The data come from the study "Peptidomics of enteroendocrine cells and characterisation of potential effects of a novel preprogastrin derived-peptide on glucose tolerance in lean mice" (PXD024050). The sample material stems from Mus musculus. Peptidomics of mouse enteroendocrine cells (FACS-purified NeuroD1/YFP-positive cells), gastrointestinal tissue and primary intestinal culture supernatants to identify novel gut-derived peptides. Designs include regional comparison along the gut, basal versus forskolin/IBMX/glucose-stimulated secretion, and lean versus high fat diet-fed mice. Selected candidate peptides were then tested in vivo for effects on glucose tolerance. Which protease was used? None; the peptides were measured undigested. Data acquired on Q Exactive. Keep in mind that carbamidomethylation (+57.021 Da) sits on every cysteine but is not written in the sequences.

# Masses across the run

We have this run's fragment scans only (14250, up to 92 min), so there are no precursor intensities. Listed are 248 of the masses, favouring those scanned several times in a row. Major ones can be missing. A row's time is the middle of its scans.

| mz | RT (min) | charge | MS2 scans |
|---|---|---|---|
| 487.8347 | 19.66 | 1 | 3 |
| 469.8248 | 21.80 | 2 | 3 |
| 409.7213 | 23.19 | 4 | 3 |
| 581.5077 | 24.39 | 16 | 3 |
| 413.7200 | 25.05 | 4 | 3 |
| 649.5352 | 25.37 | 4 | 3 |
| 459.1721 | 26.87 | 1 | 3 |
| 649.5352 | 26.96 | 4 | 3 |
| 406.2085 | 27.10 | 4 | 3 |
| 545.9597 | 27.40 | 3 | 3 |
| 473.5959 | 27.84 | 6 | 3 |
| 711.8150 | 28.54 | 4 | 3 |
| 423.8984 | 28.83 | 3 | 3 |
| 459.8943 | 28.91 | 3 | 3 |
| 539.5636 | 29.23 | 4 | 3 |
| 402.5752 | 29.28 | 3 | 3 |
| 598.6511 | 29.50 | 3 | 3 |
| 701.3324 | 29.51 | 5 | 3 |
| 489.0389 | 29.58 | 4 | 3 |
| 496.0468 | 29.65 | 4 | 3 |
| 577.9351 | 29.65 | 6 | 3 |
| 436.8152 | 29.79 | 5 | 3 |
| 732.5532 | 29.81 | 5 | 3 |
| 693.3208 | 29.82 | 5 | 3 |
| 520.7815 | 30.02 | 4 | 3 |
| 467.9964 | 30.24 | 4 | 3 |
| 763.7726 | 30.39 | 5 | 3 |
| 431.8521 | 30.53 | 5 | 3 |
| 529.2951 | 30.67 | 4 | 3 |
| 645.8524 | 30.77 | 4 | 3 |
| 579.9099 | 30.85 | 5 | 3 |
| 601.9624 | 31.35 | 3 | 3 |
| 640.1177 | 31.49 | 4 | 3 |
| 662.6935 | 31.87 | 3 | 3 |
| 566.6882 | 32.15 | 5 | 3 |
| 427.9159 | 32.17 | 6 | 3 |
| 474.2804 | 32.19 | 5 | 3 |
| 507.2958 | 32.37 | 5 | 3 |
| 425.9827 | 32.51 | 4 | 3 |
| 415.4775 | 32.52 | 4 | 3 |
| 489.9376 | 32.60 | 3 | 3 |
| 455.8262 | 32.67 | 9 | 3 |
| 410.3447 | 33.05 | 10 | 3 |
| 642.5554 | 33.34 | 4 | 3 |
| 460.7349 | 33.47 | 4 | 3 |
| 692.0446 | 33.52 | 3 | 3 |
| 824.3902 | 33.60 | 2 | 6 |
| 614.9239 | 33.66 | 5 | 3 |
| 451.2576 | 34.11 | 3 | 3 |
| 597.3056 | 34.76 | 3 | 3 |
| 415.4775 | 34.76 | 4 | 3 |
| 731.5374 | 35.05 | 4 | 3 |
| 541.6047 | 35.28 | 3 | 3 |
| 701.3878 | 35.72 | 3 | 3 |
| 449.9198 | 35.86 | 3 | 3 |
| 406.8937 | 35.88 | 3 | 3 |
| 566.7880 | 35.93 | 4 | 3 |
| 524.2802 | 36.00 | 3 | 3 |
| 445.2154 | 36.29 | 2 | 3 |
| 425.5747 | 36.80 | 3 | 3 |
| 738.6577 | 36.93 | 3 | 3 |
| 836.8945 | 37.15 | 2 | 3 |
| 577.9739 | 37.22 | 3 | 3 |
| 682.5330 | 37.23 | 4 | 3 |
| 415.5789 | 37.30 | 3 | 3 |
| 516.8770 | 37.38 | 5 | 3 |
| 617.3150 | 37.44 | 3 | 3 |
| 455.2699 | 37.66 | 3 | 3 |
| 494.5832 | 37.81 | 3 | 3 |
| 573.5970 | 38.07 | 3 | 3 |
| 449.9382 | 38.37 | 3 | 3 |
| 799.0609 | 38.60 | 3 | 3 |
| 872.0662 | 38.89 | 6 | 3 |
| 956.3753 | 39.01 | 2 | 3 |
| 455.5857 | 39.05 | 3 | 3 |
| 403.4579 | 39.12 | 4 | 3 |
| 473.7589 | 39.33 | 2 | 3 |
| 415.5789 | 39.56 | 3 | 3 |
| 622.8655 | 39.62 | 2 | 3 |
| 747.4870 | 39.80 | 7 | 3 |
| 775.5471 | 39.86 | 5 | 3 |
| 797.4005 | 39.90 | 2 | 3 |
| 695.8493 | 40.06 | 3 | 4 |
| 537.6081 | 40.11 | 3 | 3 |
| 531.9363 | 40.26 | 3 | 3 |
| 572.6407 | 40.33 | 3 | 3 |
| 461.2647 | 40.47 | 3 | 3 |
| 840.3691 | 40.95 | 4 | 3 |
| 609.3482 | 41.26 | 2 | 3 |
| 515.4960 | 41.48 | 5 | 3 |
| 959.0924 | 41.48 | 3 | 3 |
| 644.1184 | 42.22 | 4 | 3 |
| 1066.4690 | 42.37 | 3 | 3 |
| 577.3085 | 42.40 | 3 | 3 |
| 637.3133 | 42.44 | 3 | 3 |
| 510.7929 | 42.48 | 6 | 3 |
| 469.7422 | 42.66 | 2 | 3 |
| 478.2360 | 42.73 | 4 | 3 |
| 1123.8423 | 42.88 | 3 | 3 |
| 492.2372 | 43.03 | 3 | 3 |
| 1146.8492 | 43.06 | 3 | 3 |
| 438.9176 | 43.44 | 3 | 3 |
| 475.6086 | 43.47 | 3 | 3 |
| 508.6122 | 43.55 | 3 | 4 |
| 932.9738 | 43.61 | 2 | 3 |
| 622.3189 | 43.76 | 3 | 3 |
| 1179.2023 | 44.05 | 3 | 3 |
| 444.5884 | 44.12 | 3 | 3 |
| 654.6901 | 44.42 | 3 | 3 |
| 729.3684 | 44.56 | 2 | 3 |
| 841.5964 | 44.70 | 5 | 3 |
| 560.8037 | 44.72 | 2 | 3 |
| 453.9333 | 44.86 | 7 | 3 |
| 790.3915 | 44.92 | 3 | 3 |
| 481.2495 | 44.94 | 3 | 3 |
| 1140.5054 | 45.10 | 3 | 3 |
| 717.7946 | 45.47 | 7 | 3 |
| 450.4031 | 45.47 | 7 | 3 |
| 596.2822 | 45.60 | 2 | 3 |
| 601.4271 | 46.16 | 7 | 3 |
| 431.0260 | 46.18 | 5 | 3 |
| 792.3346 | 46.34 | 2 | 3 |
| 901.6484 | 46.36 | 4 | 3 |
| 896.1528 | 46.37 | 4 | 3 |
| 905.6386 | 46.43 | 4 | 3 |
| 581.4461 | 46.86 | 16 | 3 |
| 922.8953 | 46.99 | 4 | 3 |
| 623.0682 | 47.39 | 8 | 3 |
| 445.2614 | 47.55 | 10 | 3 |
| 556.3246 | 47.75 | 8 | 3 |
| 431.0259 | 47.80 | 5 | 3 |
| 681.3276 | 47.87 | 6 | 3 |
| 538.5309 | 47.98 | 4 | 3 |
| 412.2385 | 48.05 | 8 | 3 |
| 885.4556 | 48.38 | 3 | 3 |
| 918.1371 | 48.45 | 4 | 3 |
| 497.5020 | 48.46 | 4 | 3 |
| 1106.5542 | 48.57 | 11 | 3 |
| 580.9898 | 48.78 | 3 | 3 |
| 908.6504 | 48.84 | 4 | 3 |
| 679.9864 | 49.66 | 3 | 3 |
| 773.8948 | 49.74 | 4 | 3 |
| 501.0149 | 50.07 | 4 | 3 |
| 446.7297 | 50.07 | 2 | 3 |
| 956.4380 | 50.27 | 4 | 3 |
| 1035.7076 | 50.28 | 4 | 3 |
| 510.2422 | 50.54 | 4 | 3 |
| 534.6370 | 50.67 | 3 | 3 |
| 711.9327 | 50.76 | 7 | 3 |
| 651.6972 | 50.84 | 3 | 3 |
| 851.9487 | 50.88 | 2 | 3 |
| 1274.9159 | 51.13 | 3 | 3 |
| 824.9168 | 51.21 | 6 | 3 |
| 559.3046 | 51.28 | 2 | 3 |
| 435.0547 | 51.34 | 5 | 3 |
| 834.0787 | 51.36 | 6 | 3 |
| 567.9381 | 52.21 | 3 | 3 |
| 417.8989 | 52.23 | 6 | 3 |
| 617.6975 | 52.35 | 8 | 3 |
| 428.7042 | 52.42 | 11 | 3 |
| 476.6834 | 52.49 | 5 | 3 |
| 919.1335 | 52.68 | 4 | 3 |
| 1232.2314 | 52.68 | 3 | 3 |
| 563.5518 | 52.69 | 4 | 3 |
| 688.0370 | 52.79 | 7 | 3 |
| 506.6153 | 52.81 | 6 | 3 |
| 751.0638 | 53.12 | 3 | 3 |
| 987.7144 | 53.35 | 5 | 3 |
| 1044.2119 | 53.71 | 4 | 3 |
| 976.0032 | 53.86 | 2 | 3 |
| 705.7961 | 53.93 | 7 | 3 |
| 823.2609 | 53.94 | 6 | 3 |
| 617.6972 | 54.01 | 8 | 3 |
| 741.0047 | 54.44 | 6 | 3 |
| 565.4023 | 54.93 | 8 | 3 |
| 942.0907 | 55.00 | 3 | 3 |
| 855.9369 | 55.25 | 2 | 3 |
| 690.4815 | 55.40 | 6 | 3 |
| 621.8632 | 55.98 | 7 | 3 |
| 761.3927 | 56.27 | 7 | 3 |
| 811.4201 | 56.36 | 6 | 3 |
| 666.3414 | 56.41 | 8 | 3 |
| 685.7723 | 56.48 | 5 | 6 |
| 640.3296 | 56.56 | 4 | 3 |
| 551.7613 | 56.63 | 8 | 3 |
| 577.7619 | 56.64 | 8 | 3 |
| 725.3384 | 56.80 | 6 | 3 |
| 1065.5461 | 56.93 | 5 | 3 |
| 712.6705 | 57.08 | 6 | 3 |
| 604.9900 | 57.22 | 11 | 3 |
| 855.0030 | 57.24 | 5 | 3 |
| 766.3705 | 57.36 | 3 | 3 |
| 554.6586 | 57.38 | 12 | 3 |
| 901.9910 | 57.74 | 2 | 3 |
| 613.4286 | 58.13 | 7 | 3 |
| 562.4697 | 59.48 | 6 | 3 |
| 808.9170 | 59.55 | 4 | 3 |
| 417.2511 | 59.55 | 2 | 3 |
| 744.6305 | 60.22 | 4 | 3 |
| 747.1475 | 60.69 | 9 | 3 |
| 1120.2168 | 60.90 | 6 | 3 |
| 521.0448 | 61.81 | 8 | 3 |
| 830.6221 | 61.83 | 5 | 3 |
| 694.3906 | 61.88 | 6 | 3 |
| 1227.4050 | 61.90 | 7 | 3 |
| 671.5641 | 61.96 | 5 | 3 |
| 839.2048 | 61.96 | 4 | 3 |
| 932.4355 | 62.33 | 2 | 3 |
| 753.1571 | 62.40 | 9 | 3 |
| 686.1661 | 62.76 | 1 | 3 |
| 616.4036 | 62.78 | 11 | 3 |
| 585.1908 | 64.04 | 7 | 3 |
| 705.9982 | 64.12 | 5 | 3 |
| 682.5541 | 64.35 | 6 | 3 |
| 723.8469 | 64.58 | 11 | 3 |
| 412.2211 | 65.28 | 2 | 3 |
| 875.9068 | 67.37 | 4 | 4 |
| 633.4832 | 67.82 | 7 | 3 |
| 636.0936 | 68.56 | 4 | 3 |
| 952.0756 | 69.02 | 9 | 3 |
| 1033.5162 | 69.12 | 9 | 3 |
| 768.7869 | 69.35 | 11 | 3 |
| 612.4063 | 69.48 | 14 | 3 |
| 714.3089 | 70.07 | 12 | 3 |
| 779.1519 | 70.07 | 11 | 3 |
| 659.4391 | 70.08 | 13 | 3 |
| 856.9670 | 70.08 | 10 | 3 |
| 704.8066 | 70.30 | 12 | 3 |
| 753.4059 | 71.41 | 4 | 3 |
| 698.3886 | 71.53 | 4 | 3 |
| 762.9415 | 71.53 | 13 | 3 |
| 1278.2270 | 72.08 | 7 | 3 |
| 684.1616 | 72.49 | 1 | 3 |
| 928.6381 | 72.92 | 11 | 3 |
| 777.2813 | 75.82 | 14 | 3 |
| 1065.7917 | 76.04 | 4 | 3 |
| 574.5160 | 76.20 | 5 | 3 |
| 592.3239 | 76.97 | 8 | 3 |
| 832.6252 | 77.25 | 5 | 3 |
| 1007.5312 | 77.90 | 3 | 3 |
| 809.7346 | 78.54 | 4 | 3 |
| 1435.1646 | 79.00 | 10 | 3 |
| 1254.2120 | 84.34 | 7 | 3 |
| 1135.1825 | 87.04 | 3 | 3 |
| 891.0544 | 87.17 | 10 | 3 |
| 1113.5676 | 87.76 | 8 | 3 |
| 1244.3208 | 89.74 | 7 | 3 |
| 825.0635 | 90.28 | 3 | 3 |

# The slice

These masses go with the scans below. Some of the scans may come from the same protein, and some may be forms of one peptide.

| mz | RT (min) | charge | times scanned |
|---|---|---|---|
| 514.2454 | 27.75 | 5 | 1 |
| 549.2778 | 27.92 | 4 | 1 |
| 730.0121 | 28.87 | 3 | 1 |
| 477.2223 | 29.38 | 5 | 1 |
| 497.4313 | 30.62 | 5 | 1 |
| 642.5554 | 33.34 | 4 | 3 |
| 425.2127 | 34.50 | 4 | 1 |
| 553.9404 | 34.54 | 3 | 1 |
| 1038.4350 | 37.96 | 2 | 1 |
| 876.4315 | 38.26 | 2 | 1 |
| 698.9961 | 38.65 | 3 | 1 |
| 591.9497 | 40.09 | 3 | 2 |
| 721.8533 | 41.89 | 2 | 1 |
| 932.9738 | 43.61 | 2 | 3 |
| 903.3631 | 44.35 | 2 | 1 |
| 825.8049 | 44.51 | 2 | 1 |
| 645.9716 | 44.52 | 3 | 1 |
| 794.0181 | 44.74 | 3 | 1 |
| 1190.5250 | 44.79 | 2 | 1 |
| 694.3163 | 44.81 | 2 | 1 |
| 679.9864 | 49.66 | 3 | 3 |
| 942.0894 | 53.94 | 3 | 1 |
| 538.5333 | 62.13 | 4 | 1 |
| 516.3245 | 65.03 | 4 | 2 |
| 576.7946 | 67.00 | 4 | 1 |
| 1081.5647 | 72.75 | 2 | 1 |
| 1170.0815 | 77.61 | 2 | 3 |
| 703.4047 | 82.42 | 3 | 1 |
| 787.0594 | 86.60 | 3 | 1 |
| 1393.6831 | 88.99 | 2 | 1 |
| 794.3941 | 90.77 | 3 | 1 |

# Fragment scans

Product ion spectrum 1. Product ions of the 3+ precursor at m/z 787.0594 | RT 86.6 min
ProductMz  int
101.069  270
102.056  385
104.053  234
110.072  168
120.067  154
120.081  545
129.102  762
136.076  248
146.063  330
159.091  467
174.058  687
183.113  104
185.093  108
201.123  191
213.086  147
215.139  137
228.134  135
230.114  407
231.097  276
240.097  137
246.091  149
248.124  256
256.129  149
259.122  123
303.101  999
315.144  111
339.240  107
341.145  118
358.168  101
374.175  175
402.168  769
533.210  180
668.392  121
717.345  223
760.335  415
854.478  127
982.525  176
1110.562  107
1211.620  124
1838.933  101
Explained peaks: y1 +T = 120.067 | y2 +Q = 248.124 | b1 +(+42.01)-M = 174.058 | b2 +E = 303.101 | b3 +V = 402.168 | b4 +M = 533.210 | b6 +NL = 760.335 | y1-H2O = 102.056 | y2-H2O = 230.114 | y2-NH3 = 231.097 | y3-H2O = 358.168 | a1 = 146.063 | a3 = 374.175 | internal VT-H2O = 183.113 | internal VT = 201.123 | internal NL = 228.134 | internal MN = 246.091 | internal WQ = 315.144 | internal PIK = 339.240 | M immonium = 104.053 | W immonium = 159.091
Match: (+42.01)-MEVMNLIEQPIKVTEWQQT
Certainty: 90%
Next best: none in contention

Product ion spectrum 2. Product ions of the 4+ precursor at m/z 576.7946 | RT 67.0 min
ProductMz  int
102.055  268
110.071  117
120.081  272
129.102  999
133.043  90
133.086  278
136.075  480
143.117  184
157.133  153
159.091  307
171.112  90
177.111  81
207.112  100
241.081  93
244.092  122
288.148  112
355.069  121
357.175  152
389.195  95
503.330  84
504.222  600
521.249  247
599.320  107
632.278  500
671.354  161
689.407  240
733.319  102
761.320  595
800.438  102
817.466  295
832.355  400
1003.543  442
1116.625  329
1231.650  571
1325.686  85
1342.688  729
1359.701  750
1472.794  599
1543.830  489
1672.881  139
Explained peaks: y4 = 503.330 | y5 +W = 689.407 | y6 +Q = 817.466 | y7 +W = 1003.543 | y8 +L = 1116.625 | y9 +D = 1231.650 | y10 +Q = 1359.701 | y11 +I = 1472.794 | y12 +A = 1543.830 | y13 +E = 1672.881 | b2 +RM = 288.148 | b3 +T = 389.195 | b4 +D = 504.222 | b5 +Q = 632.278 | b6 +E = 761.320 | b7 +A = 832.355 | y6-NH3 = 800.438 | y10-NH3 = 1342.688 | y10-H2O++ = 671.354 | internal DQ = 244.092 | internal IQD = 357.175 | E immonium = 102.055 | W immonium = 159.091
Match: RMTDQEAIQDLWQWRKSL
Certainty: 99%
Next best: none in contention

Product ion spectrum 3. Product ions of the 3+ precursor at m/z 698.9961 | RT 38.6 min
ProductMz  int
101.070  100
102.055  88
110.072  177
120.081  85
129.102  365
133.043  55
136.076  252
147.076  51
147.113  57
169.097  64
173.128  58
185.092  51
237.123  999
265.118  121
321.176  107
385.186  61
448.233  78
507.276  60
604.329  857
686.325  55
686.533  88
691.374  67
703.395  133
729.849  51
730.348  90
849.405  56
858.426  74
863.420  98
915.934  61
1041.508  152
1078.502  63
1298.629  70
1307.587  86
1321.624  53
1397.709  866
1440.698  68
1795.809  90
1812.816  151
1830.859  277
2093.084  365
Explained peaks: y1 +K = 147.113 | y3 +SS = 321.176 | y5 +SV = 507.276 | y6 +P = 604.329 | y7 +V = 703.395 | y8 +C = 863.420 | y10 +NT = 1078.502 | y13 +SGV = 1321.624 | y14++ +H = 729.849 | y17++ +SGI = 858.426 | y18 +D = 1830.859 | y18++ = 915.934 | b2 +TY = 265.118 | y1-H2O = 129.102 | y14-H2O = 1440.698 | y17-H2O++ = 849.405 | a2 = 237.123 | internal PS = 185.092 | H immonium = 110.072 | C(cam) immonium = 133.043 | Y immonium = 136.076 | y14++ isotope = 730.348
Match: TYDSGIHSGVNTCVPSVSSK
Certainty: 99%
Next best: none in contention

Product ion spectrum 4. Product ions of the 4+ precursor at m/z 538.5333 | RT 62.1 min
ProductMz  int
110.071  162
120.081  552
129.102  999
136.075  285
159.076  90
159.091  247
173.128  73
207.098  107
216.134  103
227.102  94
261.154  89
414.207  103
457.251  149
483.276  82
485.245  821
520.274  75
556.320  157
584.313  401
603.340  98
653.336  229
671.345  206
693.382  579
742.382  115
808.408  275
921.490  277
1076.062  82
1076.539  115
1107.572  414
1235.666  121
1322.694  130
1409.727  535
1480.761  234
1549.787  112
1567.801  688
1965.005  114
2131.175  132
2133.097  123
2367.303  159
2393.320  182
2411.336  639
Explained peaks: y5 = 693.382 | y6 +D = 808.408 | y7 +L = 921.490 | y8 +W = 1107.572 | y9 +K = 1235.666 | y10 +S = 1322.694 | y11 +S = 1409.727 | y12 +A = 1480.761 | y13 +S = 1567.801 | b4 = 414.207 | b5 +A = 485.245 | b6 +V = 584.313 | b7 +S = 671.345 | b8 +A = 742.382 | y13-H2O = 1549.787 | b7-H2O = 653.336 | a5 = 457.251 | a6 = 556.320 | internal SA = 159.076 | internal SK = 216.134 | F immonium = 120.081 | W immonium = 159.091
Match: (+42.01)-AGRSAVSASSKWLDGFRKW
Certainty: 99%
Next best: none in contention

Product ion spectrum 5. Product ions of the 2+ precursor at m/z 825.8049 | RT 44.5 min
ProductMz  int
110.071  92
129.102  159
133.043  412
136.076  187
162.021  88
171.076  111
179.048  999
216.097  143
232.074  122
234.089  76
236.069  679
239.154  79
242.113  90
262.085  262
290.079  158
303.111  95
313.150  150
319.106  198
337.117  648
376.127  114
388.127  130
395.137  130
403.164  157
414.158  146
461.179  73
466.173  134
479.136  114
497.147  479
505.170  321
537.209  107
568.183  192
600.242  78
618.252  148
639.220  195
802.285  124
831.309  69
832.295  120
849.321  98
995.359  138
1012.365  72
Explained peaks: y1 +C = 179.048 | y2 +G = 236.069 | y3 +T = 337.117 | y4 +C = 497.147 | y5 +A = 568.183 | y6 +A = 639.220 | y7 +Y = 802.285 | b2 +NT = 216.097 | b3 +C = 376.127 | b4 +E = 505.170 | b5 +I = 618.252 | b7 +CA = 849.321 | y3-H2O = 319.106 | y4-H2O = 479.136 | b5-H2O = 600.242 | b7-H2O = 831.309 | b7-NH3 = 832.295 | b8-NH3 = 995.359 | internal CA = 232.074 | internal TC-CO = 234.089 | internal TC = 262.085 | internal CE = 290.079 | internal AAC = 303.111 | internal CAY = 395.137 | internal CEI = 403.164 | internal CAYA = 466.173 | C(cam) immonium = 133.043 | Y immonium = 136.076
Match: NTCEICAYAACTGC
Certainty: 99%
Next best: none in contention

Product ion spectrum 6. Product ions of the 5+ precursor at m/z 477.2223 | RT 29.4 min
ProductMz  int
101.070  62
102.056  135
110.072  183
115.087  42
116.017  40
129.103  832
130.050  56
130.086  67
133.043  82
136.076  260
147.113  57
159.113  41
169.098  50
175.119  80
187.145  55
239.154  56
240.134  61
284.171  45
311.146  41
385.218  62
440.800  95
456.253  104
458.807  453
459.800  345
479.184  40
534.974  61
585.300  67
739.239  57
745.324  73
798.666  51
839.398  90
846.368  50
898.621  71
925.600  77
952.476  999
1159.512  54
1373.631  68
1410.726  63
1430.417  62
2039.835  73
Explained peaks: y1 +K = 147.113 | y2 +H = 284.171 | y3 +T = 385.218 | y4 +A = 456.253 | y5 +E = 585.300 | y6 +C = 745.324 | y7 +T = 846.368 | y16 = 2039.835 | b11 = 1373.631 | y1-H2O = 129.103 | y1-NH3 = 130.086 | a2 = 187.145 | E immonium = 102.056 | H immonium = 110.072 | C(cam) immonium = 133.043 | Y immonium = 136.076
Match: LTKDEYERHNSYTCEATHK
Certainty: 99%
Next best: none in contention

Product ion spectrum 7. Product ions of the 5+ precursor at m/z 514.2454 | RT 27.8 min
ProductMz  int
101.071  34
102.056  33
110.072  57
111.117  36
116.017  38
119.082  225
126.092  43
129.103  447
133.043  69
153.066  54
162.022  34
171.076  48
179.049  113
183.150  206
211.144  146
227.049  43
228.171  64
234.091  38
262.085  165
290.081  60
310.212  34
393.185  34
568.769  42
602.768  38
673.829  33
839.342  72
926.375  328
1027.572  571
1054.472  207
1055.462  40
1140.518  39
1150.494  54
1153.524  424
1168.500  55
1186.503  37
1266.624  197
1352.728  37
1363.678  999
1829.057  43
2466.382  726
Explained peaks: y1 +C = 179.049 | y6 = 839.342 | y7 +S = 926.375 | y8 +K = 1054.472 | y10 +IV = 1266.624 | y11 +P = 1363.678 | b2 +TC = 262.085 | b11++ = 602.768 | y2-H2O = 290.081 | y11-NH3++ = 673.829 | b11-H2O = 1186.503 | a2 = 234.091 | internal PI-CO = 183.150 | internal PI = 211.144 | internal VK = 228.171 | internal PIV = 310.212 | E immonium = 102.056 | H immonium = 110.072 | C(cam) immonium = 133.043
Match: TCEATHKTSTSPIVKSFNRNEC
Certainty: 90%
Next best: none in contention

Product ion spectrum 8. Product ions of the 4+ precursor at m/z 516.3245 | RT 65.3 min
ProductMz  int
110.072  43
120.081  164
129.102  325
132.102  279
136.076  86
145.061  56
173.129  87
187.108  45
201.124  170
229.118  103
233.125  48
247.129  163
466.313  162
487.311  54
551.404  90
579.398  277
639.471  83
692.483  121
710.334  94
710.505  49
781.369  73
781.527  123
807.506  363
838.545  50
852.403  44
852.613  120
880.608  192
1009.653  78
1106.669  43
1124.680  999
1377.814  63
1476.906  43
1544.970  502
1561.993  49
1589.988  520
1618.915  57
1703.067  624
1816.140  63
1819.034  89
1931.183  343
Explained peaks: y1 +L = 132.102 | y2 +D = 247.129 | b5 = 639.471 | b6 +A = 710.505 | b8 +AV = 880.608 | b9 +E = 1009.653 | b10 +D = 1124.680 | b13 +PRV = 1476.906 | b14 +L = 1589.988 | b15 +L = 1703.067 | b16 +L = 1816.140 | b17 +D = 1931.183 | y2-H2O = 229.118 | b10-H2O = 1106.669 | a8 = 852.613 | a14 = 1561.993 | internal PRVL = 466.313 | internal PRVLL = 579.398 | internal PRVLLL = 692.483
Match: LRKIKAAVEDPRVLLLDL
Certainty: 99%
Next best: none in contention

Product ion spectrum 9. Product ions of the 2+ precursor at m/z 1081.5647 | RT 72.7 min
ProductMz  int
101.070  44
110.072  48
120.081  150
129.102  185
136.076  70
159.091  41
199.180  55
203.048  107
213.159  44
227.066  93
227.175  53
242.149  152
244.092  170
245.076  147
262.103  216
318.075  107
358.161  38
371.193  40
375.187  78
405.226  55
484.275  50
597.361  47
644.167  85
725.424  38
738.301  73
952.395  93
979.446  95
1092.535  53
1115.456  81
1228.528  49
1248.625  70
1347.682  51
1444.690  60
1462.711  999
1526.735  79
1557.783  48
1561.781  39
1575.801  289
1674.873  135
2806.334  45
Explained peaks: y2 +QD = 262.103 | y3 +L = 375.187 | b4 = 371.193 | b5 +L = 484.275 | b6 +L = 597.361 | b7 +Q = 725.424 | b12 = 1248.625 | b13 +V = 1347.682 | b14 +D = 1462.711 | b15 +I = 1575.801 | b16 +V = 1674.873 | y2-H2O = 244.092 | y2-NH3 = 245.076 | y3-NH3 = 358.161 | b14-H2O = 1444.690 | b15-H2O = 1557.783 | a2 = 101.070 | internal LL-CO = 199.180 | internal IV = 213.159 | internal LL = 227.175 | internal LQ = 242.149 | H immonium = 110.072
Match: AGELLLQGVHDDVDIVLLQD
Certainty: 90%
Next best: none in contention

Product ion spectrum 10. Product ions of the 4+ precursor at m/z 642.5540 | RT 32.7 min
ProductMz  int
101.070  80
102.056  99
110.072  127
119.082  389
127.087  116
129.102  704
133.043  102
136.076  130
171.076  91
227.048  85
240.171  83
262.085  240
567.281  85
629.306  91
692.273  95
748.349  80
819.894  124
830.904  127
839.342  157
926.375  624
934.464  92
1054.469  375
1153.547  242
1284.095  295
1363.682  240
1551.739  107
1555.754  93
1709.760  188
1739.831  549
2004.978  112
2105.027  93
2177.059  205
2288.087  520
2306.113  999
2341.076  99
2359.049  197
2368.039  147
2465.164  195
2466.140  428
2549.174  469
Same neutral mass as scan 7, at another charge, but 5 min later. Shared peaks include scan 7's b2, y6, y7, y8 and y11.
Explained peaks: y5 = 692.273 | y6 +F = 839.342 | y7 +S = 926.375 | y8 +K = 1054.469 | y9 +V = 1153.547 | y11 +PI = 1363.682 | y13 +TS = 1551.739 | y14++ +S = 819.894 | y15 +T = 1739.831 | y16++ +K = 934.464 | y17 +H = 2004.978 | y19 +AT = 2177.059 | y20 +E = 2306.113 | y21 +C = 2466.140 | b2 +TC = 262.085 | y20-H2O = 2288.087 | p++ = 1284.095 | E immonium = 102.056 | H immonium = 110.072 | C(cam) immonium = 133.043
Match: TCEATHKTSTSPIVKSFNRNEC
Certainty: 99%
Next best: none in contention

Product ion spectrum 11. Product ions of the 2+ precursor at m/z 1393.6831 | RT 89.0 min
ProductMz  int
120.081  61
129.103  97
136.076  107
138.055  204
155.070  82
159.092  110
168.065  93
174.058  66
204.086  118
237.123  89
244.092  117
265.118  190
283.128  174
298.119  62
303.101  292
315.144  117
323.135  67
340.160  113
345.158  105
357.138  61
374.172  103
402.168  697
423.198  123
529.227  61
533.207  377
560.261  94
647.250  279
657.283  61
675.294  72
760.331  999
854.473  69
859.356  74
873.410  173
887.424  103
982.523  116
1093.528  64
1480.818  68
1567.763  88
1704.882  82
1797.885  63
Relative to scan 1, the neutral mass is about 427.20 Da heavier. Shared peaks include that scan's b1, b2, b3, b4 and b6.
Explained peaks: y2 +TY = 283.128 | y5 +QTY = 675.294 | b1 +(+42.01)-M = 174.058 | b2 +E = 303.101 | b3 +V = 402.168 | b4 +M = 533.207 | b5 +N = 647.250 | b6 +L = 760.331 | b7 +I = 873.410 | b15 = 1797.885 | y2-H2O = 265.118 | y4-H2O = 529.227 | y5-H2O = 657.283 | a3 = 374.172 | internal WQ = 315.144 | internal VMN = 345.158 | Y immonium = 136.076 | W immonium = 159.092
Match: (+42.01)-MEVMNLIEQPIKVTEWQQTYTY
Certainty: 90%
Next best: none in contention

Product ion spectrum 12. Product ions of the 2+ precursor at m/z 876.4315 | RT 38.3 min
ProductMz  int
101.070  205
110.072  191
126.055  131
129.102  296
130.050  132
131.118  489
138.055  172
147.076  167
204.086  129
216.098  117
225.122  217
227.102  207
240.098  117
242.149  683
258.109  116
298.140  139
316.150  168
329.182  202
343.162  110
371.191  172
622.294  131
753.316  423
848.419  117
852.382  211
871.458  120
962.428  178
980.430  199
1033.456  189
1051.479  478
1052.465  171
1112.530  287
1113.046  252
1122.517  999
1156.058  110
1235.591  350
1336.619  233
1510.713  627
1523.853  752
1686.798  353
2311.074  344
Explained peaks: y7 = 753.316 | y8 +V = 852.382 | y10 +AQ = 1051.479 | y11 +A = 1122.517 | y12 +I = 1235.591 | y15 +SST = 1510.713 | b2 +LQ = 242.149 | b3 +S = 329.182 | y9-H2O = 962.428 | b2-NH3 = 225.122 | internal QS = 216.098 | internal QE-H2O = 240.098 | internal QE = 258.109 | Q immonium = 101.070 | H immonium = 110.072
Match: LQSSTIAAQVHDGPQEA
Certainty: 95%
Next best: LQSSTIAAQVHDGQPEA, 5%

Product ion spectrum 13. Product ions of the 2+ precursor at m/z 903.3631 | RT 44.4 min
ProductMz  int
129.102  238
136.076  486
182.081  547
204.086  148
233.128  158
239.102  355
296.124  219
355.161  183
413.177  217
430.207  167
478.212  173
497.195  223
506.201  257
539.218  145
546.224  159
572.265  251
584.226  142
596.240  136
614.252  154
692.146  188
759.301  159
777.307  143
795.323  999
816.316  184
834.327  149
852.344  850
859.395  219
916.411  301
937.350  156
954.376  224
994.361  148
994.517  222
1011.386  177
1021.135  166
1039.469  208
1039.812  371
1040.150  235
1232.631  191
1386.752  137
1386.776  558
Explained peaks: y1 +Y = 182.081 | y2 +G = 239.102 | y3 +G = 296.124 | y6 +GGS = 497.195 | y7 +S = 584.226 | y10 +PGG = 795.323 | y11 +G = 852.344 | b5 = 506.201 | b10 = 954.376 | b11 +G = 1011.386 | y10-H2O = 777.307 | y11-H2O = 834.327 | b10-NH3 = 937.350 | b11-NH3 = 994.361 | a5 = 478.212 | internal PGGSGG = 413.177 | internal PYGGGN = 546.224 | Y immonium = 136.076
Match: MGGPYGGGNYGPGGSGGSGGY
Certainty: 90%
Next best: none in contention

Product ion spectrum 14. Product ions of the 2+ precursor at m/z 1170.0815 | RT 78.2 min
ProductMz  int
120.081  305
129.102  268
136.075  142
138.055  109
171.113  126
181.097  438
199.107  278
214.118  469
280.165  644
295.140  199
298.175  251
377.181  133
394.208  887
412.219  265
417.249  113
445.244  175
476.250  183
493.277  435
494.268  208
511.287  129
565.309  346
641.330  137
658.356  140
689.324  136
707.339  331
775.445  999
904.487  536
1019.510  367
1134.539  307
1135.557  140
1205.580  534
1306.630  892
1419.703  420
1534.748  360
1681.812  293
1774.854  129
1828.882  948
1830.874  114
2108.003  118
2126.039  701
Explained peaks: y5 = 565.309 | y7 +PL = 775.445 | y8 +E = 904.487 | y9 +D = 1019.510 | y10 +D = 1134.539 | y11 +A = 1205.580 | y12 +T = 1306.630 | y13 +I = 1419.703 | y14 +D = 1534.748 | y15 +F = 1681.812 | y16 +F = 1828.882 | y19 +PTV = 2126.039 | b2 +VN = 214.118 | b4 +PT = 412.219 | b5 +V = 511.287 | b6 +F = 658.356 | b16 = 1774.854 | b4-H2O = 394.208 | b5-H2O = 493.277 | b6-NH3 = 641.330 | internal LG = 171.113 | internal PT-H2O = 181.097 | internal PT = 199.107 | internal PTV-H2O = 280.165 | internal PTV = 298.175 | internal PTVF = 445.244 | internal PTVFFD = 707.339 | F immonium = 120.081
Match: VNPTVFFDITADDEPLGRVSF
Certainty: 99%
Next best: none in contention

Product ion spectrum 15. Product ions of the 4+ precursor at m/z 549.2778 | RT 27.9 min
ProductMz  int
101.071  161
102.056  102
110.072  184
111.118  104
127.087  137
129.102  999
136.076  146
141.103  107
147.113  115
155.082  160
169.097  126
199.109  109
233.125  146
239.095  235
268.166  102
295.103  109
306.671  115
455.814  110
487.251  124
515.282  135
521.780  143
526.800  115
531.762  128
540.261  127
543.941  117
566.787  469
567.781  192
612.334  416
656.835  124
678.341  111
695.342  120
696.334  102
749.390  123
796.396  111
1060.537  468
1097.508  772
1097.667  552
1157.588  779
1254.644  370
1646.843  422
Explained peaks: y1 +K = 147.113 | y5 = 515.282 | y6 +P = 612.334 | y6++ = 306.671 | y7 +H = 749.390 | y10 +PVD = 1060.537 | y11 +P = 1157.588 | y12 +P = 1254.644 | b7 = 695.342 | b8 +T = 796.396 | b12++ = 567.781 | y1-H2O = 129.102 | y10-H2O++ = 521.780 | b14-H2O++ = 656.835 | E immonium = 102.056 | H immonium = 110.072
Match: GSPRAPETSGPPPVDHPPPSSK
Certainty: 90%
Next best: none in contention

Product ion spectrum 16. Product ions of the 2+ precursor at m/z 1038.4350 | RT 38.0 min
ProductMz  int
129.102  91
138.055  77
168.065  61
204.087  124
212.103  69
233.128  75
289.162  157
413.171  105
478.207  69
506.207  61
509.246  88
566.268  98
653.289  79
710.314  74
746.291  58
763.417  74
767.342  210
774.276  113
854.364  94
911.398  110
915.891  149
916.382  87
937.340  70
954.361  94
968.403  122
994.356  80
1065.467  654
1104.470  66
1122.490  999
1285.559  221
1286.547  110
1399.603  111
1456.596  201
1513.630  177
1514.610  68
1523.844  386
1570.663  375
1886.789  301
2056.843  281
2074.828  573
Compared with scan 13, the neutral mass is about 270.14 Da heavier. Recurring here: scan 13's b5 and b10. Moved by the same mass: that scan's y2 to 509.246 (y5 here), y3 to 566.268 (y6 here), y6 to 767.342 (y9 here), y7 to 854.364 (y10 here), y10 to 1065.467 (y13 here).
Explained peaks: y3 +GGR = 289.162 | y5 +GY = 509.246 | y6 +G = 566.268 | y7 +S = 653.289 | y8 +G = 710.314 | y9 +G = 767.342 | y10 +S = 854.364 | y11 +G = 911.398 | y12 +G = 968.403 | y13 +P = 1065.467 | y14 +G = 1122.490 | y15 +Y = 1285.559 | y16 +N = 1399.603 | y17 +G = 1456.596 | y18 +G = 1513.630 | y19 +G = 1570.663 | y21++ +PY = 915.891 | b5 = 506.207 | b10 = 954.361 | y14-H2O = 1104.470 | b9-NH3 = 774.276 | b10-NH3 = 937.340 | b11-NH3 = 994.356 | internal GGP = 212.103
Match: MGGPYGGGNYGPGGSGGSGGYGGR
Certainty: 99%
Next best: none in contention

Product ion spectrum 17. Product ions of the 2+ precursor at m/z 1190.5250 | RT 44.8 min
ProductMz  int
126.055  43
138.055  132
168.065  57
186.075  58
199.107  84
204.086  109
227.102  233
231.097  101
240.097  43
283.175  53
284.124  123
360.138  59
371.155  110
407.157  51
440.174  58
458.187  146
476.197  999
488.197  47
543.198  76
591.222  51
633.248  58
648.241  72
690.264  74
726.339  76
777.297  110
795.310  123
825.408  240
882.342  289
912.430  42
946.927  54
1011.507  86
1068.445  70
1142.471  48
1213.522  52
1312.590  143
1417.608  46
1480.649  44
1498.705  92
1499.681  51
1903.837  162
Explained peaks: y5 = 476.197 | y6 +D = 591.222 | y7 +G = 648.241 | y8 +F = 795.310 | y9 +S = 882.342 | y11 +SV = 1068.445 | y19++ = 946.927 | b2 +TE = 231.097 | b3 +E = 360.138 | b4 +Q = 488.197 | b10 = 1142.471 | b11 +A = 1213.522 | b12 +V = 1312.590 | b14 +SV = 1498.705 | y5-H2O = 458.187 | y8-H2O = 777.297 | internal PE-CO = 199.107 | internal PE = 227.102 | internal PGK = 283.175 | internal PEG = 284.124 | internal PEGS = 371.155
Match: TEEQPGKEDQAVSVSFGDPEGSS
Certainty: 90%
Next best: none in contention

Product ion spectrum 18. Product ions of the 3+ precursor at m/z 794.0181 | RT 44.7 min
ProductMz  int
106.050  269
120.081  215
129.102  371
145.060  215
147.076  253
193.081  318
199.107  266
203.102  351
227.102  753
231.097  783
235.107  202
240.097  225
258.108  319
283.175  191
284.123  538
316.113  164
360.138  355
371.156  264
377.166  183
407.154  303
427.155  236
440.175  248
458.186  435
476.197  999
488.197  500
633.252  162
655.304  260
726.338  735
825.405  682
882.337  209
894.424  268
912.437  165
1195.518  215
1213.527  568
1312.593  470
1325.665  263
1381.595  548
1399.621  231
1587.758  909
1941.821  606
Same neutral mass as scan 17, in a different charge state and at about the same time. The peaks in common include that scan's b2, b3, b4, b11, b12, y5 and y9.
Explained peaks: y1 +S = 106.050 | y2 +S = 193.081 | y5 +PEG = 476.197 | y9 = 882.337 | b2 +TE = 231.097 | b3 +E = 360.138 | b4 +Q = 488.197 | b11 = 1213.527 | b12 +V = 1312.593 | b13 +S = 1399.621 | y5-H2O = 458.186 | b11-H2O = 1195.518 | a2 = 203.102 | internal PGK = 283.175 | internal PEG = 284.123 | internal PEGS = 371.156 | internal SFGD = 407.154 | internal PGKEDQ = 655.304 | F immonium = 120.081
Match: TEEQPGKEDQAVSVSFGDPEGSS
Certainty: 90%
Next best: none in contention

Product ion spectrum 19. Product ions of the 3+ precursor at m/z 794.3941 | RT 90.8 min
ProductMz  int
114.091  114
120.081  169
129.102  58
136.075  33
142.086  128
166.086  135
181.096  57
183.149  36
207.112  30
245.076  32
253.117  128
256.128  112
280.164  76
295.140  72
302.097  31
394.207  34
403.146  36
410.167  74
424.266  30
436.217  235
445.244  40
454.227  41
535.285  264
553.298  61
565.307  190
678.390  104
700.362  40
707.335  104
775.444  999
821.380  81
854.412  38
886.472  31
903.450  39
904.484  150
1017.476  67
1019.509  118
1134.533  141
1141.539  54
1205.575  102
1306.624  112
Against scan 14, the neutral mass is about 42.01 Da heavier. Shared peaks include scan 14's y5, y7, y8, y9, y10, y11 and y12. Moved by the same mass: that scan's b2 to 256.128, b4 to 454.227, b5 to 553.298, b6 to 700.362.
Explained peaks: y1 +F = 166.086 | y2 +S = 253.117 | y5 +GRV = 565.307 | y6 +L = 678.390 | y7 +P = 775.444 | y8 +E = 904.484 | y9 +D = 1019.509 | y10 +D = 1134.533 | y11 +A = 1205.575 | y12 +T = 1306.624 | b1 +(+42.01)-V = 142.086 | b2 +N = 256.128 | b4 +PT = 454.227 | b5 +V = 553.298 | b6 +F = 700.362 | y8-H2O = 886.472 | b4-H2O = 436.217 | b5-H2O = 535.285 | a1 = 114.091 | internal DE = 245.076 | internal ADD = 302.097 | internal TADD = 403.146 | internal FFD = 410.167 | internal PLGR = 424.266 | internal PTVF = 445.244 | internal PTVFFD = 707.335 | F immonium = 120.081
Match: (+42.01)-VNPTVFFDITADDEPLGRVSF
Certainty: 99%
Next best: none in contention

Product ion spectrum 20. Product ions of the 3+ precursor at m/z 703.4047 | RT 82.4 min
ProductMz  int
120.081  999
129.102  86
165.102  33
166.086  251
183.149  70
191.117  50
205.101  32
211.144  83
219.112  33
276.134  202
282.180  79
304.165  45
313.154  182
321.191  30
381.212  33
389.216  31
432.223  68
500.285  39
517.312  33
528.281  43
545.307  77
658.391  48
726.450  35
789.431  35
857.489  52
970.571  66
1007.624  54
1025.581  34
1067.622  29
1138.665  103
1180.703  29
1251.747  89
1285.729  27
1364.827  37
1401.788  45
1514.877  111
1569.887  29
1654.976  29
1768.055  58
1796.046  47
Explained peaks: y1 +F = 166.086 | y2 +F = 313.154 | b3 +GVF = 304.165 | b4 +Q = 432.223 | b5 +I = 545.307 | b6 +L = 658.391 | b7 +M = 789.431 | b12 = 1401.788 | b13 +I = 1514.877 | b16 +PLA = 1796.046 | b5-NH3 = 528.281 | a2 = 129.102 | a5 = 517.312 | a16 = 1768.055 | internal IP-CO = 183.149 | internal AF-CO = 191.117 | internal IP = 211.144 | internal AF = 219.112 | internal FQ = 276.134 | internal PLA = 282.180 | internal FQI = 389.216 | internal KNKE = 500.285 | F immonium = 120.081
Match: GVFQILMKNKELIPLAFF
Certainty: 99%
Next best: none in contention

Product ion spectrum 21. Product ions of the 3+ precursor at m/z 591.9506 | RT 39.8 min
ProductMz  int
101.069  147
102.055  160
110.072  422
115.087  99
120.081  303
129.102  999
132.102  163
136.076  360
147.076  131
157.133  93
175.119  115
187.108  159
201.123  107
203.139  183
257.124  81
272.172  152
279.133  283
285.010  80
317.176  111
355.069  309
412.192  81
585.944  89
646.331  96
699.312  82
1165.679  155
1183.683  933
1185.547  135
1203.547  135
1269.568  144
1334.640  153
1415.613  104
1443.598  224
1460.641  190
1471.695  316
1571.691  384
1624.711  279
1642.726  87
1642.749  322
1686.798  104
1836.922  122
Explained peaks: y1 +L = 132.102 | y2 +A = 203.139 | y12 = 1334.640 | y13 +H = 1471.695 | y16 +SGA = 1686.798 | b14 = 1443.598 | b15 +K = 1571.691 | b16 +A = 1642.749 | b16-H2O = 1624.711 | a2 = 147.076 | a14 = 1415.613 | p-H2O+++ = 585.944 | E immonium = 102.055 | H immonium = 110.072
Match: SSGAHGEEGSARMWKAL
Certainty: 90%
Next best: none in contention

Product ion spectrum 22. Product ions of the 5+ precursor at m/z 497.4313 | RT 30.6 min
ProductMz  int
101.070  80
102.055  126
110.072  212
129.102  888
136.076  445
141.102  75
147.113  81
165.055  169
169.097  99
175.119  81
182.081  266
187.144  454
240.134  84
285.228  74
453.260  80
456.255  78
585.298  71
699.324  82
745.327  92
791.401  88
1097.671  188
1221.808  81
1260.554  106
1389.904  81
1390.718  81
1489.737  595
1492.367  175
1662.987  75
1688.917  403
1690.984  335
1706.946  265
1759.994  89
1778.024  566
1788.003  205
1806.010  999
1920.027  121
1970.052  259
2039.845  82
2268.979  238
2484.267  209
Compared with scan 6, this peptide measures about 101.05 Da heavier. Recurring here: that scan's y1, y4, y5, y6 and y16.
Explained peaks: y1 +K = 147.113 | y4 +ATH = 456.255 | y5 +E = 585.298 | y6 +C = 745.327 | y16 = 2039.845 | y18 +TK = 2268.979 | y1-H2O = 129.102 | a2 = 187.144 | E immonium = 102.055 | H immonium = 110.072 | Y immonium = 136.076
Match: TLTKDEYERHNSYTCEATHK
Certainty: 90%
Next best: none in contention

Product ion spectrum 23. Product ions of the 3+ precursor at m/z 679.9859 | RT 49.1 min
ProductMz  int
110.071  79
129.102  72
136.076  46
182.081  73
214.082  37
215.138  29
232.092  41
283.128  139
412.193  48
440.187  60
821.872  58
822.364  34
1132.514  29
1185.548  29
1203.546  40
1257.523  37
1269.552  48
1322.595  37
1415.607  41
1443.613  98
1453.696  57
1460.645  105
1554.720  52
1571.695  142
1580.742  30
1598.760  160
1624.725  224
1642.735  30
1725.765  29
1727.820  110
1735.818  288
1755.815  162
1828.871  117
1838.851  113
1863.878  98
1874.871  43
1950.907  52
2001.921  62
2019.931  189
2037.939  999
Relative to scan 21, this peptide measures about 264.11 Da heavier. Recurring here: scan 21's b14, b15 and b16. Moved by the same mass: that scan's y12 to 1598.760 (y14 here), y13 to 1735.818 (y15 here), y16 to 1950.907 (y18 here).
Explained peaks: y1 +Y = 182.081 | y2 +T = 283.128 | y14 = 1598.760 | y15 +H = 1735.818 | y17 +GA = 1863.878 | y18 +S = 1950.907 | b3 +SSG = 232.092 | b5 +AH = 440.187 | b13 = 1257.523 | b14 +W = 1443.613 | b15 +K = 1571.695 | b16 +A = 1642.735 | b16++ = 821.872 | b17 +L = 1755.815 | y14-H2O = 1580.742 | b3-H2O = 214.082 | b16-H2O = 1624.725 | b18-H2O = 1838.851 | a5 = 412.193 | a14 = 1415.607 | a17 = 1727.820 | p = 2037.939 | internal LT = 215.138 | H immonium = 110.071 | Y immonium = 136.076
Match: SSGAHGEEGSARMWKALTY
Certainty: 99%
Next best: none in contention

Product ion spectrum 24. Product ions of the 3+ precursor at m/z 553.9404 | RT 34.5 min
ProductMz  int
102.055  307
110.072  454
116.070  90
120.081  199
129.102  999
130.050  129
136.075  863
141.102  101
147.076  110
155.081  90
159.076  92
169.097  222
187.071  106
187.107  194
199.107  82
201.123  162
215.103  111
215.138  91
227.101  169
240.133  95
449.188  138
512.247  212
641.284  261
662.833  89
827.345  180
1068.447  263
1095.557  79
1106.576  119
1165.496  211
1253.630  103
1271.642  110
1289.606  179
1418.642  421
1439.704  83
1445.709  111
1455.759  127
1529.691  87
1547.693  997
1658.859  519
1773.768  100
Explained peaks: none
Match: unidentified

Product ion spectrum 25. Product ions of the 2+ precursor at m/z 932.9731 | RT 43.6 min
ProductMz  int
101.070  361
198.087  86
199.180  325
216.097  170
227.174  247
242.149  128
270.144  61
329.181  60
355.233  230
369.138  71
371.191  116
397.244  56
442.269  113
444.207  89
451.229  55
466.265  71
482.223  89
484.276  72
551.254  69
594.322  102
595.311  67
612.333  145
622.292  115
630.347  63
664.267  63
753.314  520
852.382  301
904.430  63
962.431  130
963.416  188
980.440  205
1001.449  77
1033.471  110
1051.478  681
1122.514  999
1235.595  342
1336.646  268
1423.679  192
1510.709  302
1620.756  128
Relative to scan 12, the neutral mass is about 113.08 Da heavier. Shared peaks include scan 12's y7, y8, y10, y11, y12 and y15. Moved by the same mass: scan 12's b2 to 355.233 (b3 here), b3 to 442.269 (b4 here).
Explained peaks: y4 = 444.207 | y7 +HDG = 753.314 | y8 +V = 852.382 | y9 +Q = 980.440 | y10 +A = 1051.478 | y11 +A = 1122.514 | y12 +I = 1235.595 | y13 +T = 1336.646 | y14 +S = 1423.679 | y15 +S = 1510.709 | b2 +LL = 227.174 | b3 +Q = 355.233 | b4 +S = 442.269 | b6 +ST = 630.347 | y9-H2O = 962.431 | y9-NH3 = 963.416 | y10-H2O = 1033.471 | y16-H2O = 1620.756 | b6-H2O = 612.333 | a2 = 199.180 | internal QS-H2O = 198.087 | internal QS = 216.097 | internal LQ = 242.149 | internal LQS = 329.181 | Q immonium = 101.070
Match: LLQSSTIAAQVHDGPQEA
Certainty: 99%
Next best: none in contention

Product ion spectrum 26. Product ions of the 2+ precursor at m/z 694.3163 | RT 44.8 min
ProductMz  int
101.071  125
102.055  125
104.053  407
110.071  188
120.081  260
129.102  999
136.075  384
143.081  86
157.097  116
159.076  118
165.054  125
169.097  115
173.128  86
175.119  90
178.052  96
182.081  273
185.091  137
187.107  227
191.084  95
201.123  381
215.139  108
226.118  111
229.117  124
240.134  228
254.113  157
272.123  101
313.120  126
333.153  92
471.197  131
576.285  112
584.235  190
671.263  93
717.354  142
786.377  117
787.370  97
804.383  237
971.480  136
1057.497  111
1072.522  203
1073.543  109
Explained peaks: y1 +Y = 182.081 | y2 +M = 313.120 | y5 +PSS = 584.235 | y6 +S = 671.263 | b2 +DI = 229.117 | b6 = 717.354 | b7 +S = 804.383 | b7-H2O = 786.377 | b7-NH3 = 787.370 | b10-H2O = 1057.497 | a2 = 201.123 | internal SPS-H2O = 254.113 | internal SPS = 272.123 | Q immonium = 101.071 | M immonium = 104.053 | Y immonium = 136.075
Match: DIKMTQSPSSMY
Certainty: 90%
Next best: none in contention

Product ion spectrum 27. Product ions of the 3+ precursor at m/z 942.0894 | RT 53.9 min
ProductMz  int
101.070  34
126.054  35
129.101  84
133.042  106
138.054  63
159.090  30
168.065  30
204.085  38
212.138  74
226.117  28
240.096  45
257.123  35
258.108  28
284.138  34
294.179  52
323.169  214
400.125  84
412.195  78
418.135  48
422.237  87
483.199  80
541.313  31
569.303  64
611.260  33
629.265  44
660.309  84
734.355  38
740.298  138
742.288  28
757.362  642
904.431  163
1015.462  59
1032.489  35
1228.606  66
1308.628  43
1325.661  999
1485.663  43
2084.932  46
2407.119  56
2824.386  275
Explained peaks: y5 = 660.309 | y6 +P = 757.362 | y7 +F = 904.431 | y8 +Q = 1032.489 | y10 +PV = 1228.606 | y11 +P = 1325.661 | y20 = 2407.119 | b2 +EQ = 258.108 | b3 +C = 418.135 | b6 +PPQ = 740.298 | y1-H2O = 129.101 | y8-NH3 = 1015.462 | y11-NH3 = 1308.628 | b2-H2O = 240.096 | b3-H2O = 400.125 | internal PQ = 226.117 | internal QQ = 257.123 | internal PW = 284.138 | internal PPV = 294.179 | internal PPQ = 323.169 | internal QPW = 412.195 | internal PPVQ = 422.237 | internal QCPP = 483.199 | internal PPVQF = 569.303 | internal PPCQQ = 611.260 | internal PPQPWQ = 734.355 | Q immonium = 101.070 | C(cam) immonium = 133.042 | W immonium = 159.090
Match: EQCPPQPWQSTCPPVQFPPCQQK
Certainty: 90%
Next best: none in contention

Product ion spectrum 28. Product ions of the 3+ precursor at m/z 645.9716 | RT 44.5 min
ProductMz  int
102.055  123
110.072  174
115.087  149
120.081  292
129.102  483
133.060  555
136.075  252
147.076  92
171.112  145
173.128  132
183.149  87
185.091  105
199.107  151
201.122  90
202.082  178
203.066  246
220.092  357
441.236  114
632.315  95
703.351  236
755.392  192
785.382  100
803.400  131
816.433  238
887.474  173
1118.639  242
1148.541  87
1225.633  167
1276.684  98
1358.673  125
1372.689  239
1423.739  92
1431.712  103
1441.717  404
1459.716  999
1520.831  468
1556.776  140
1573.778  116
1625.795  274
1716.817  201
Explained peaks: y1 +N = 133.060 | y2 +S = 220.092 | b2 +TP = 199.107 | b4 +IE = 441.236 | b10 = 1225.633 | b11 +F = 1372.689 | b12 +S = 1459.716 | b13 +P = 1556.776 | b14 +C = 1716.817 | y2-H2O = 202.082 | y2-NH3 = 203.066 | b12-H2O = 1441.717 | a2 = 171.112 | internal SP = 185.091 | E immonium = 102.055 | F immonium = 120.081
Match: TPIEKWRAQDFSPCSN
Certainty: 99%
Next best: none in contention

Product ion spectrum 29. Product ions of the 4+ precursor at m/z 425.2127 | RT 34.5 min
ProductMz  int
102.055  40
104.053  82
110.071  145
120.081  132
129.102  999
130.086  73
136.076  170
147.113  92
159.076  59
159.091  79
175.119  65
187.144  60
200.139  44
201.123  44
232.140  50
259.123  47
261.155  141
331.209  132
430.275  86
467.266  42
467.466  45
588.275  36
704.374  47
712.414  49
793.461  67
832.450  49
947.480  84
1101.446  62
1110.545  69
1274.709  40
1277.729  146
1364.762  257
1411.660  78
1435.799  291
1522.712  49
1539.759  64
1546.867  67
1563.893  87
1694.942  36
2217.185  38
Explained peaks: y1 +K = 147.113 | y5 = 704.374 | y7 +DK = 947.480 | y8 +Y = 1110.545 | y10 +WD = 1411.660 | y11 +K = 1539.759 | b2 +SA = 159.076 | b5 +KWD = 588.275 | y1-H2O = 129.102 | y1-NH3 = 130.086 | y11-NH3 = 1522.712 | E immonium = 102.055 | Y immonium = 136.076 | W immonium = 159.091
Match: SAKWDYDKNEWKK
Certainty: 99%
Next best: none in contention

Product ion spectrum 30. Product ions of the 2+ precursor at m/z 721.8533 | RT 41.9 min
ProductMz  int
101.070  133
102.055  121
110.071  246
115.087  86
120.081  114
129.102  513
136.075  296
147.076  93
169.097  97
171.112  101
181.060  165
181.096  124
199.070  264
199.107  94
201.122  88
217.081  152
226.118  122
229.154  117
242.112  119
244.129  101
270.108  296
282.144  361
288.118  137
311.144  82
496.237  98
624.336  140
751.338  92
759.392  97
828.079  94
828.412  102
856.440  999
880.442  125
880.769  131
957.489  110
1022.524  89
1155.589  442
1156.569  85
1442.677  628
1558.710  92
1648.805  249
Explained peaks: y7 = 759.392 | y8 +P = 856.440 | y9 +T = 957.489 | y11 +PT = 1155.589 | b2 +(+42.01)-SS = 217.081 | b3 +A = 288.118 | b2-H2O = 199.070 | b3-H2O = 270.108 | a1 = 102.055 | internal PPS = 282.144 | internal PPSVD = 496.237 | internal PPSVDK = 624.336
Match: (+42.01)-SSAPTTPPSVDKVD
Certainty: 90%
Next best: none in contention

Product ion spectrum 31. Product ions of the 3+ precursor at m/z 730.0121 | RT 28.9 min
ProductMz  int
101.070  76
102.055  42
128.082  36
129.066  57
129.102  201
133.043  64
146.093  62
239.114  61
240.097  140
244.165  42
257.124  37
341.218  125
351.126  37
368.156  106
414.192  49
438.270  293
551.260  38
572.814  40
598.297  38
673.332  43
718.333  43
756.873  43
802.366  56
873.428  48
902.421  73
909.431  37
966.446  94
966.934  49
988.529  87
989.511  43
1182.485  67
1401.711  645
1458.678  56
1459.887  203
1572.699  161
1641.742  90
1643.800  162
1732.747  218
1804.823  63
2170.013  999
Explained peaks: y2 +PK = 244.165 | y3 +P = 341.218 | y4 +P = 438.270 | y5 +C = 598.297 | y9 = 988.529 | y10++ +R = 572.814 | y12 +PC = 1401.711 | y14 +NQ = 1643.800 | y15++ +C = 902.421 | y16++ +Q = 966.446 | b2 +QQ = 257.124 | y1-H2O = 129.102 | y13-NH3++ = 756.873 | b2-H2O = 239.114 | b2-NH3 = 240.097 | b3-NH3 = 368.156 | b9-H2O = 1182.485 | b13-H2O = 1572.699 | b14-H2O = 1732.747 | a1 = 101.070 | internal PCR = 414.192 | internal PPPVC = 551.260 | C(cam) immonium = 133.043
Match: QQQCNQPCRPPPVCPPPK
Certainty: 99%
Next best: none in contention

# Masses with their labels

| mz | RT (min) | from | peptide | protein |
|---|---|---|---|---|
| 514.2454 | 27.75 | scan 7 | TCEATHKTSTSPIVKSFNRNEC | Anti-colorectal carcinoma light chain (Q7TS98) |
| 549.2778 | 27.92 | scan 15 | GSPRAPETSGPPPVDHPPPSSK | Sra1 |
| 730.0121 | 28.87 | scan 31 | QQQCNQPCRPPPVCPPPK | Sprr2a1 |
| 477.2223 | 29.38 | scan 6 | LTKDEYERHNSYTCEATHK | Anti-colorectal carcinoma light chain (Q7TS98) |
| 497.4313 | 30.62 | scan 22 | TLTKDEYERHNSYTCEATHK | Anti-colorectal carcinoma light chain (Q7TS98) |
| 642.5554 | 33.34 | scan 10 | TCEATHKTSTSPIVKSFNRNEC | Anti-colorectal carcinoma light chain (Q7TS98) |
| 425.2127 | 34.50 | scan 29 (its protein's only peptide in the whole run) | SAKWDYDKNEWKK | Cox4i1 (rests on one peptide) |
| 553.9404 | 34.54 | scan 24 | unknown | - |
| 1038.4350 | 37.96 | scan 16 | MGGPYGGGNYGPGGSGGSGGYGGR | Hnrnpa2b1 |
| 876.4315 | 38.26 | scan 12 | LQSSTIAAQVHDGPQEA | Pigr |
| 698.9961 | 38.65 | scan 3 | TYDSGIHSGVNTCVPSVSSK | Jup |
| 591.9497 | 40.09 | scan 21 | SSGAHGEEGSARMWKAL | Cox6a1 |
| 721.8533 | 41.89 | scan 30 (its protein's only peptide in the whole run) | (+42.01)-SSAPTTPPSVDKVD | Ppp2r5e (rests on one peptide) |
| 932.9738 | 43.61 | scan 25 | LLQSSTIAAQVHDGPQEA | Pigr |
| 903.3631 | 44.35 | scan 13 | MGGPYGGGNYGPGGSGGSGGY | Hnrnpa2b1 |
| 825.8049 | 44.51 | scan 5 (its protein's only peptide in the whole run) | NTCEICAYAACTGC | Guca2a (rests on one peptide) |
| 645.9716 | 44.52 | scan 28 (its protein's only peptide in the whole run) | TPIEKWRAQDFSPCSN | Fcgbp (rests on one peptide) |
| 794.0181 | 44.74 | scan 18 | TEEQPGKEDQAVSVSFGDPEGSS | Defa23 |
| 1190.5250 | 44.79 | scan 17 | TEEQPGKEDQAVSVSFGDPEGSS | Defa23 |
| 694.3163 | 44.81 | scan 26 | DIKMTQSPSSMY | Anti-colorectal carcinoma light chain (Q7TS98) |
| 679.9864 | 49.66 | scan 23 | SSGAHGEEGSARMWKALTY | Cox6a1 |
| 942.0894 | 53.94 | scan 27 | EQCPPQPWQSTCPPVQFPPCQQK | Sprr2a1 |
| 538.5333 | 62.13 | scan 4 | (+42.01)-AGRSAVSASSKWLDGFRKW | Uqcrb |
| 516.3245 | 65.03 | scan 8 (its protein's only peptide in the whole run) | LRKIKAAVEDPRVLLLDL | Dlst (rests on one peptide) |
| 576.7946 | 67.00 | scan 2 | RMTDQEAIQDLWQWRKSL | Npm1 |
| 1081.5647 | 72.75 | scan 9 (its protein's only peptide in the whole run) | AGELLLQGVHDDVDIVLLQD | Abracl (rests on one peptide) |
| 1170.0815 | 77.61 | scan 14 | VNPTVFFDITADDEPLGRVSF | Ppia |
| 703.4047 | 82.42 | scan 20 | GVFQILMKNKELIPLAFF | Nmes1 |
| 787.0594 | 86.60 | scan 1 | (+42.01)-MEVMNLIEQPIKVTEWQQT | Jup |
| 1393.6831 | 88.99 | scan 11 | (+42.01)-MEVMNLIEQPIKVTEWQQTYTY | Jup |
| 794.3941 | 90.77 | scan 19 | (+42.01)-VNPTVFFDITADDEPLGRVSF | Ppia |

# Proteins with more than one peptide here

- Scans 1, 3 and 11: 3 peptides of Junction plakoglobin (Jup, Q02257). These scans cover residues 1-40 of its 745 residues.
- Scans 6, 7, 10, 22 and 26: 4 peptides of Anti-colorectal carcinoma light chain (Q7TS98). These scans cover residues 23-34 and 202-236 of its 236 residues.
- Scans 12 and 25: 2 peptides of Polymeric immunoglobulin receptor (Pigr, O70570). These scans cover residues 754-771 of its 771 residues.
- Scans 13 and 16: 2 peptides of Heterogeneous nuclear ribonucleoproteins A2/B1 (Hnrnpa2b1, O88569). These scans cover residues 327-350 of its 353 residues.
- Scans 21 and 23: 2 peptides of Cytochrome c oxidase subunit 6A1, mitochondrial (Cox6a1, P43024). These scans cover residues 27-45 of its 111 residues.
- Scans 27 and 31: 2 peptides of Small proline-rich protein 2A1 (Sprr2a1, Q9CQK8). These scans cover residues 5-22 and 61-83 of its 83 residues.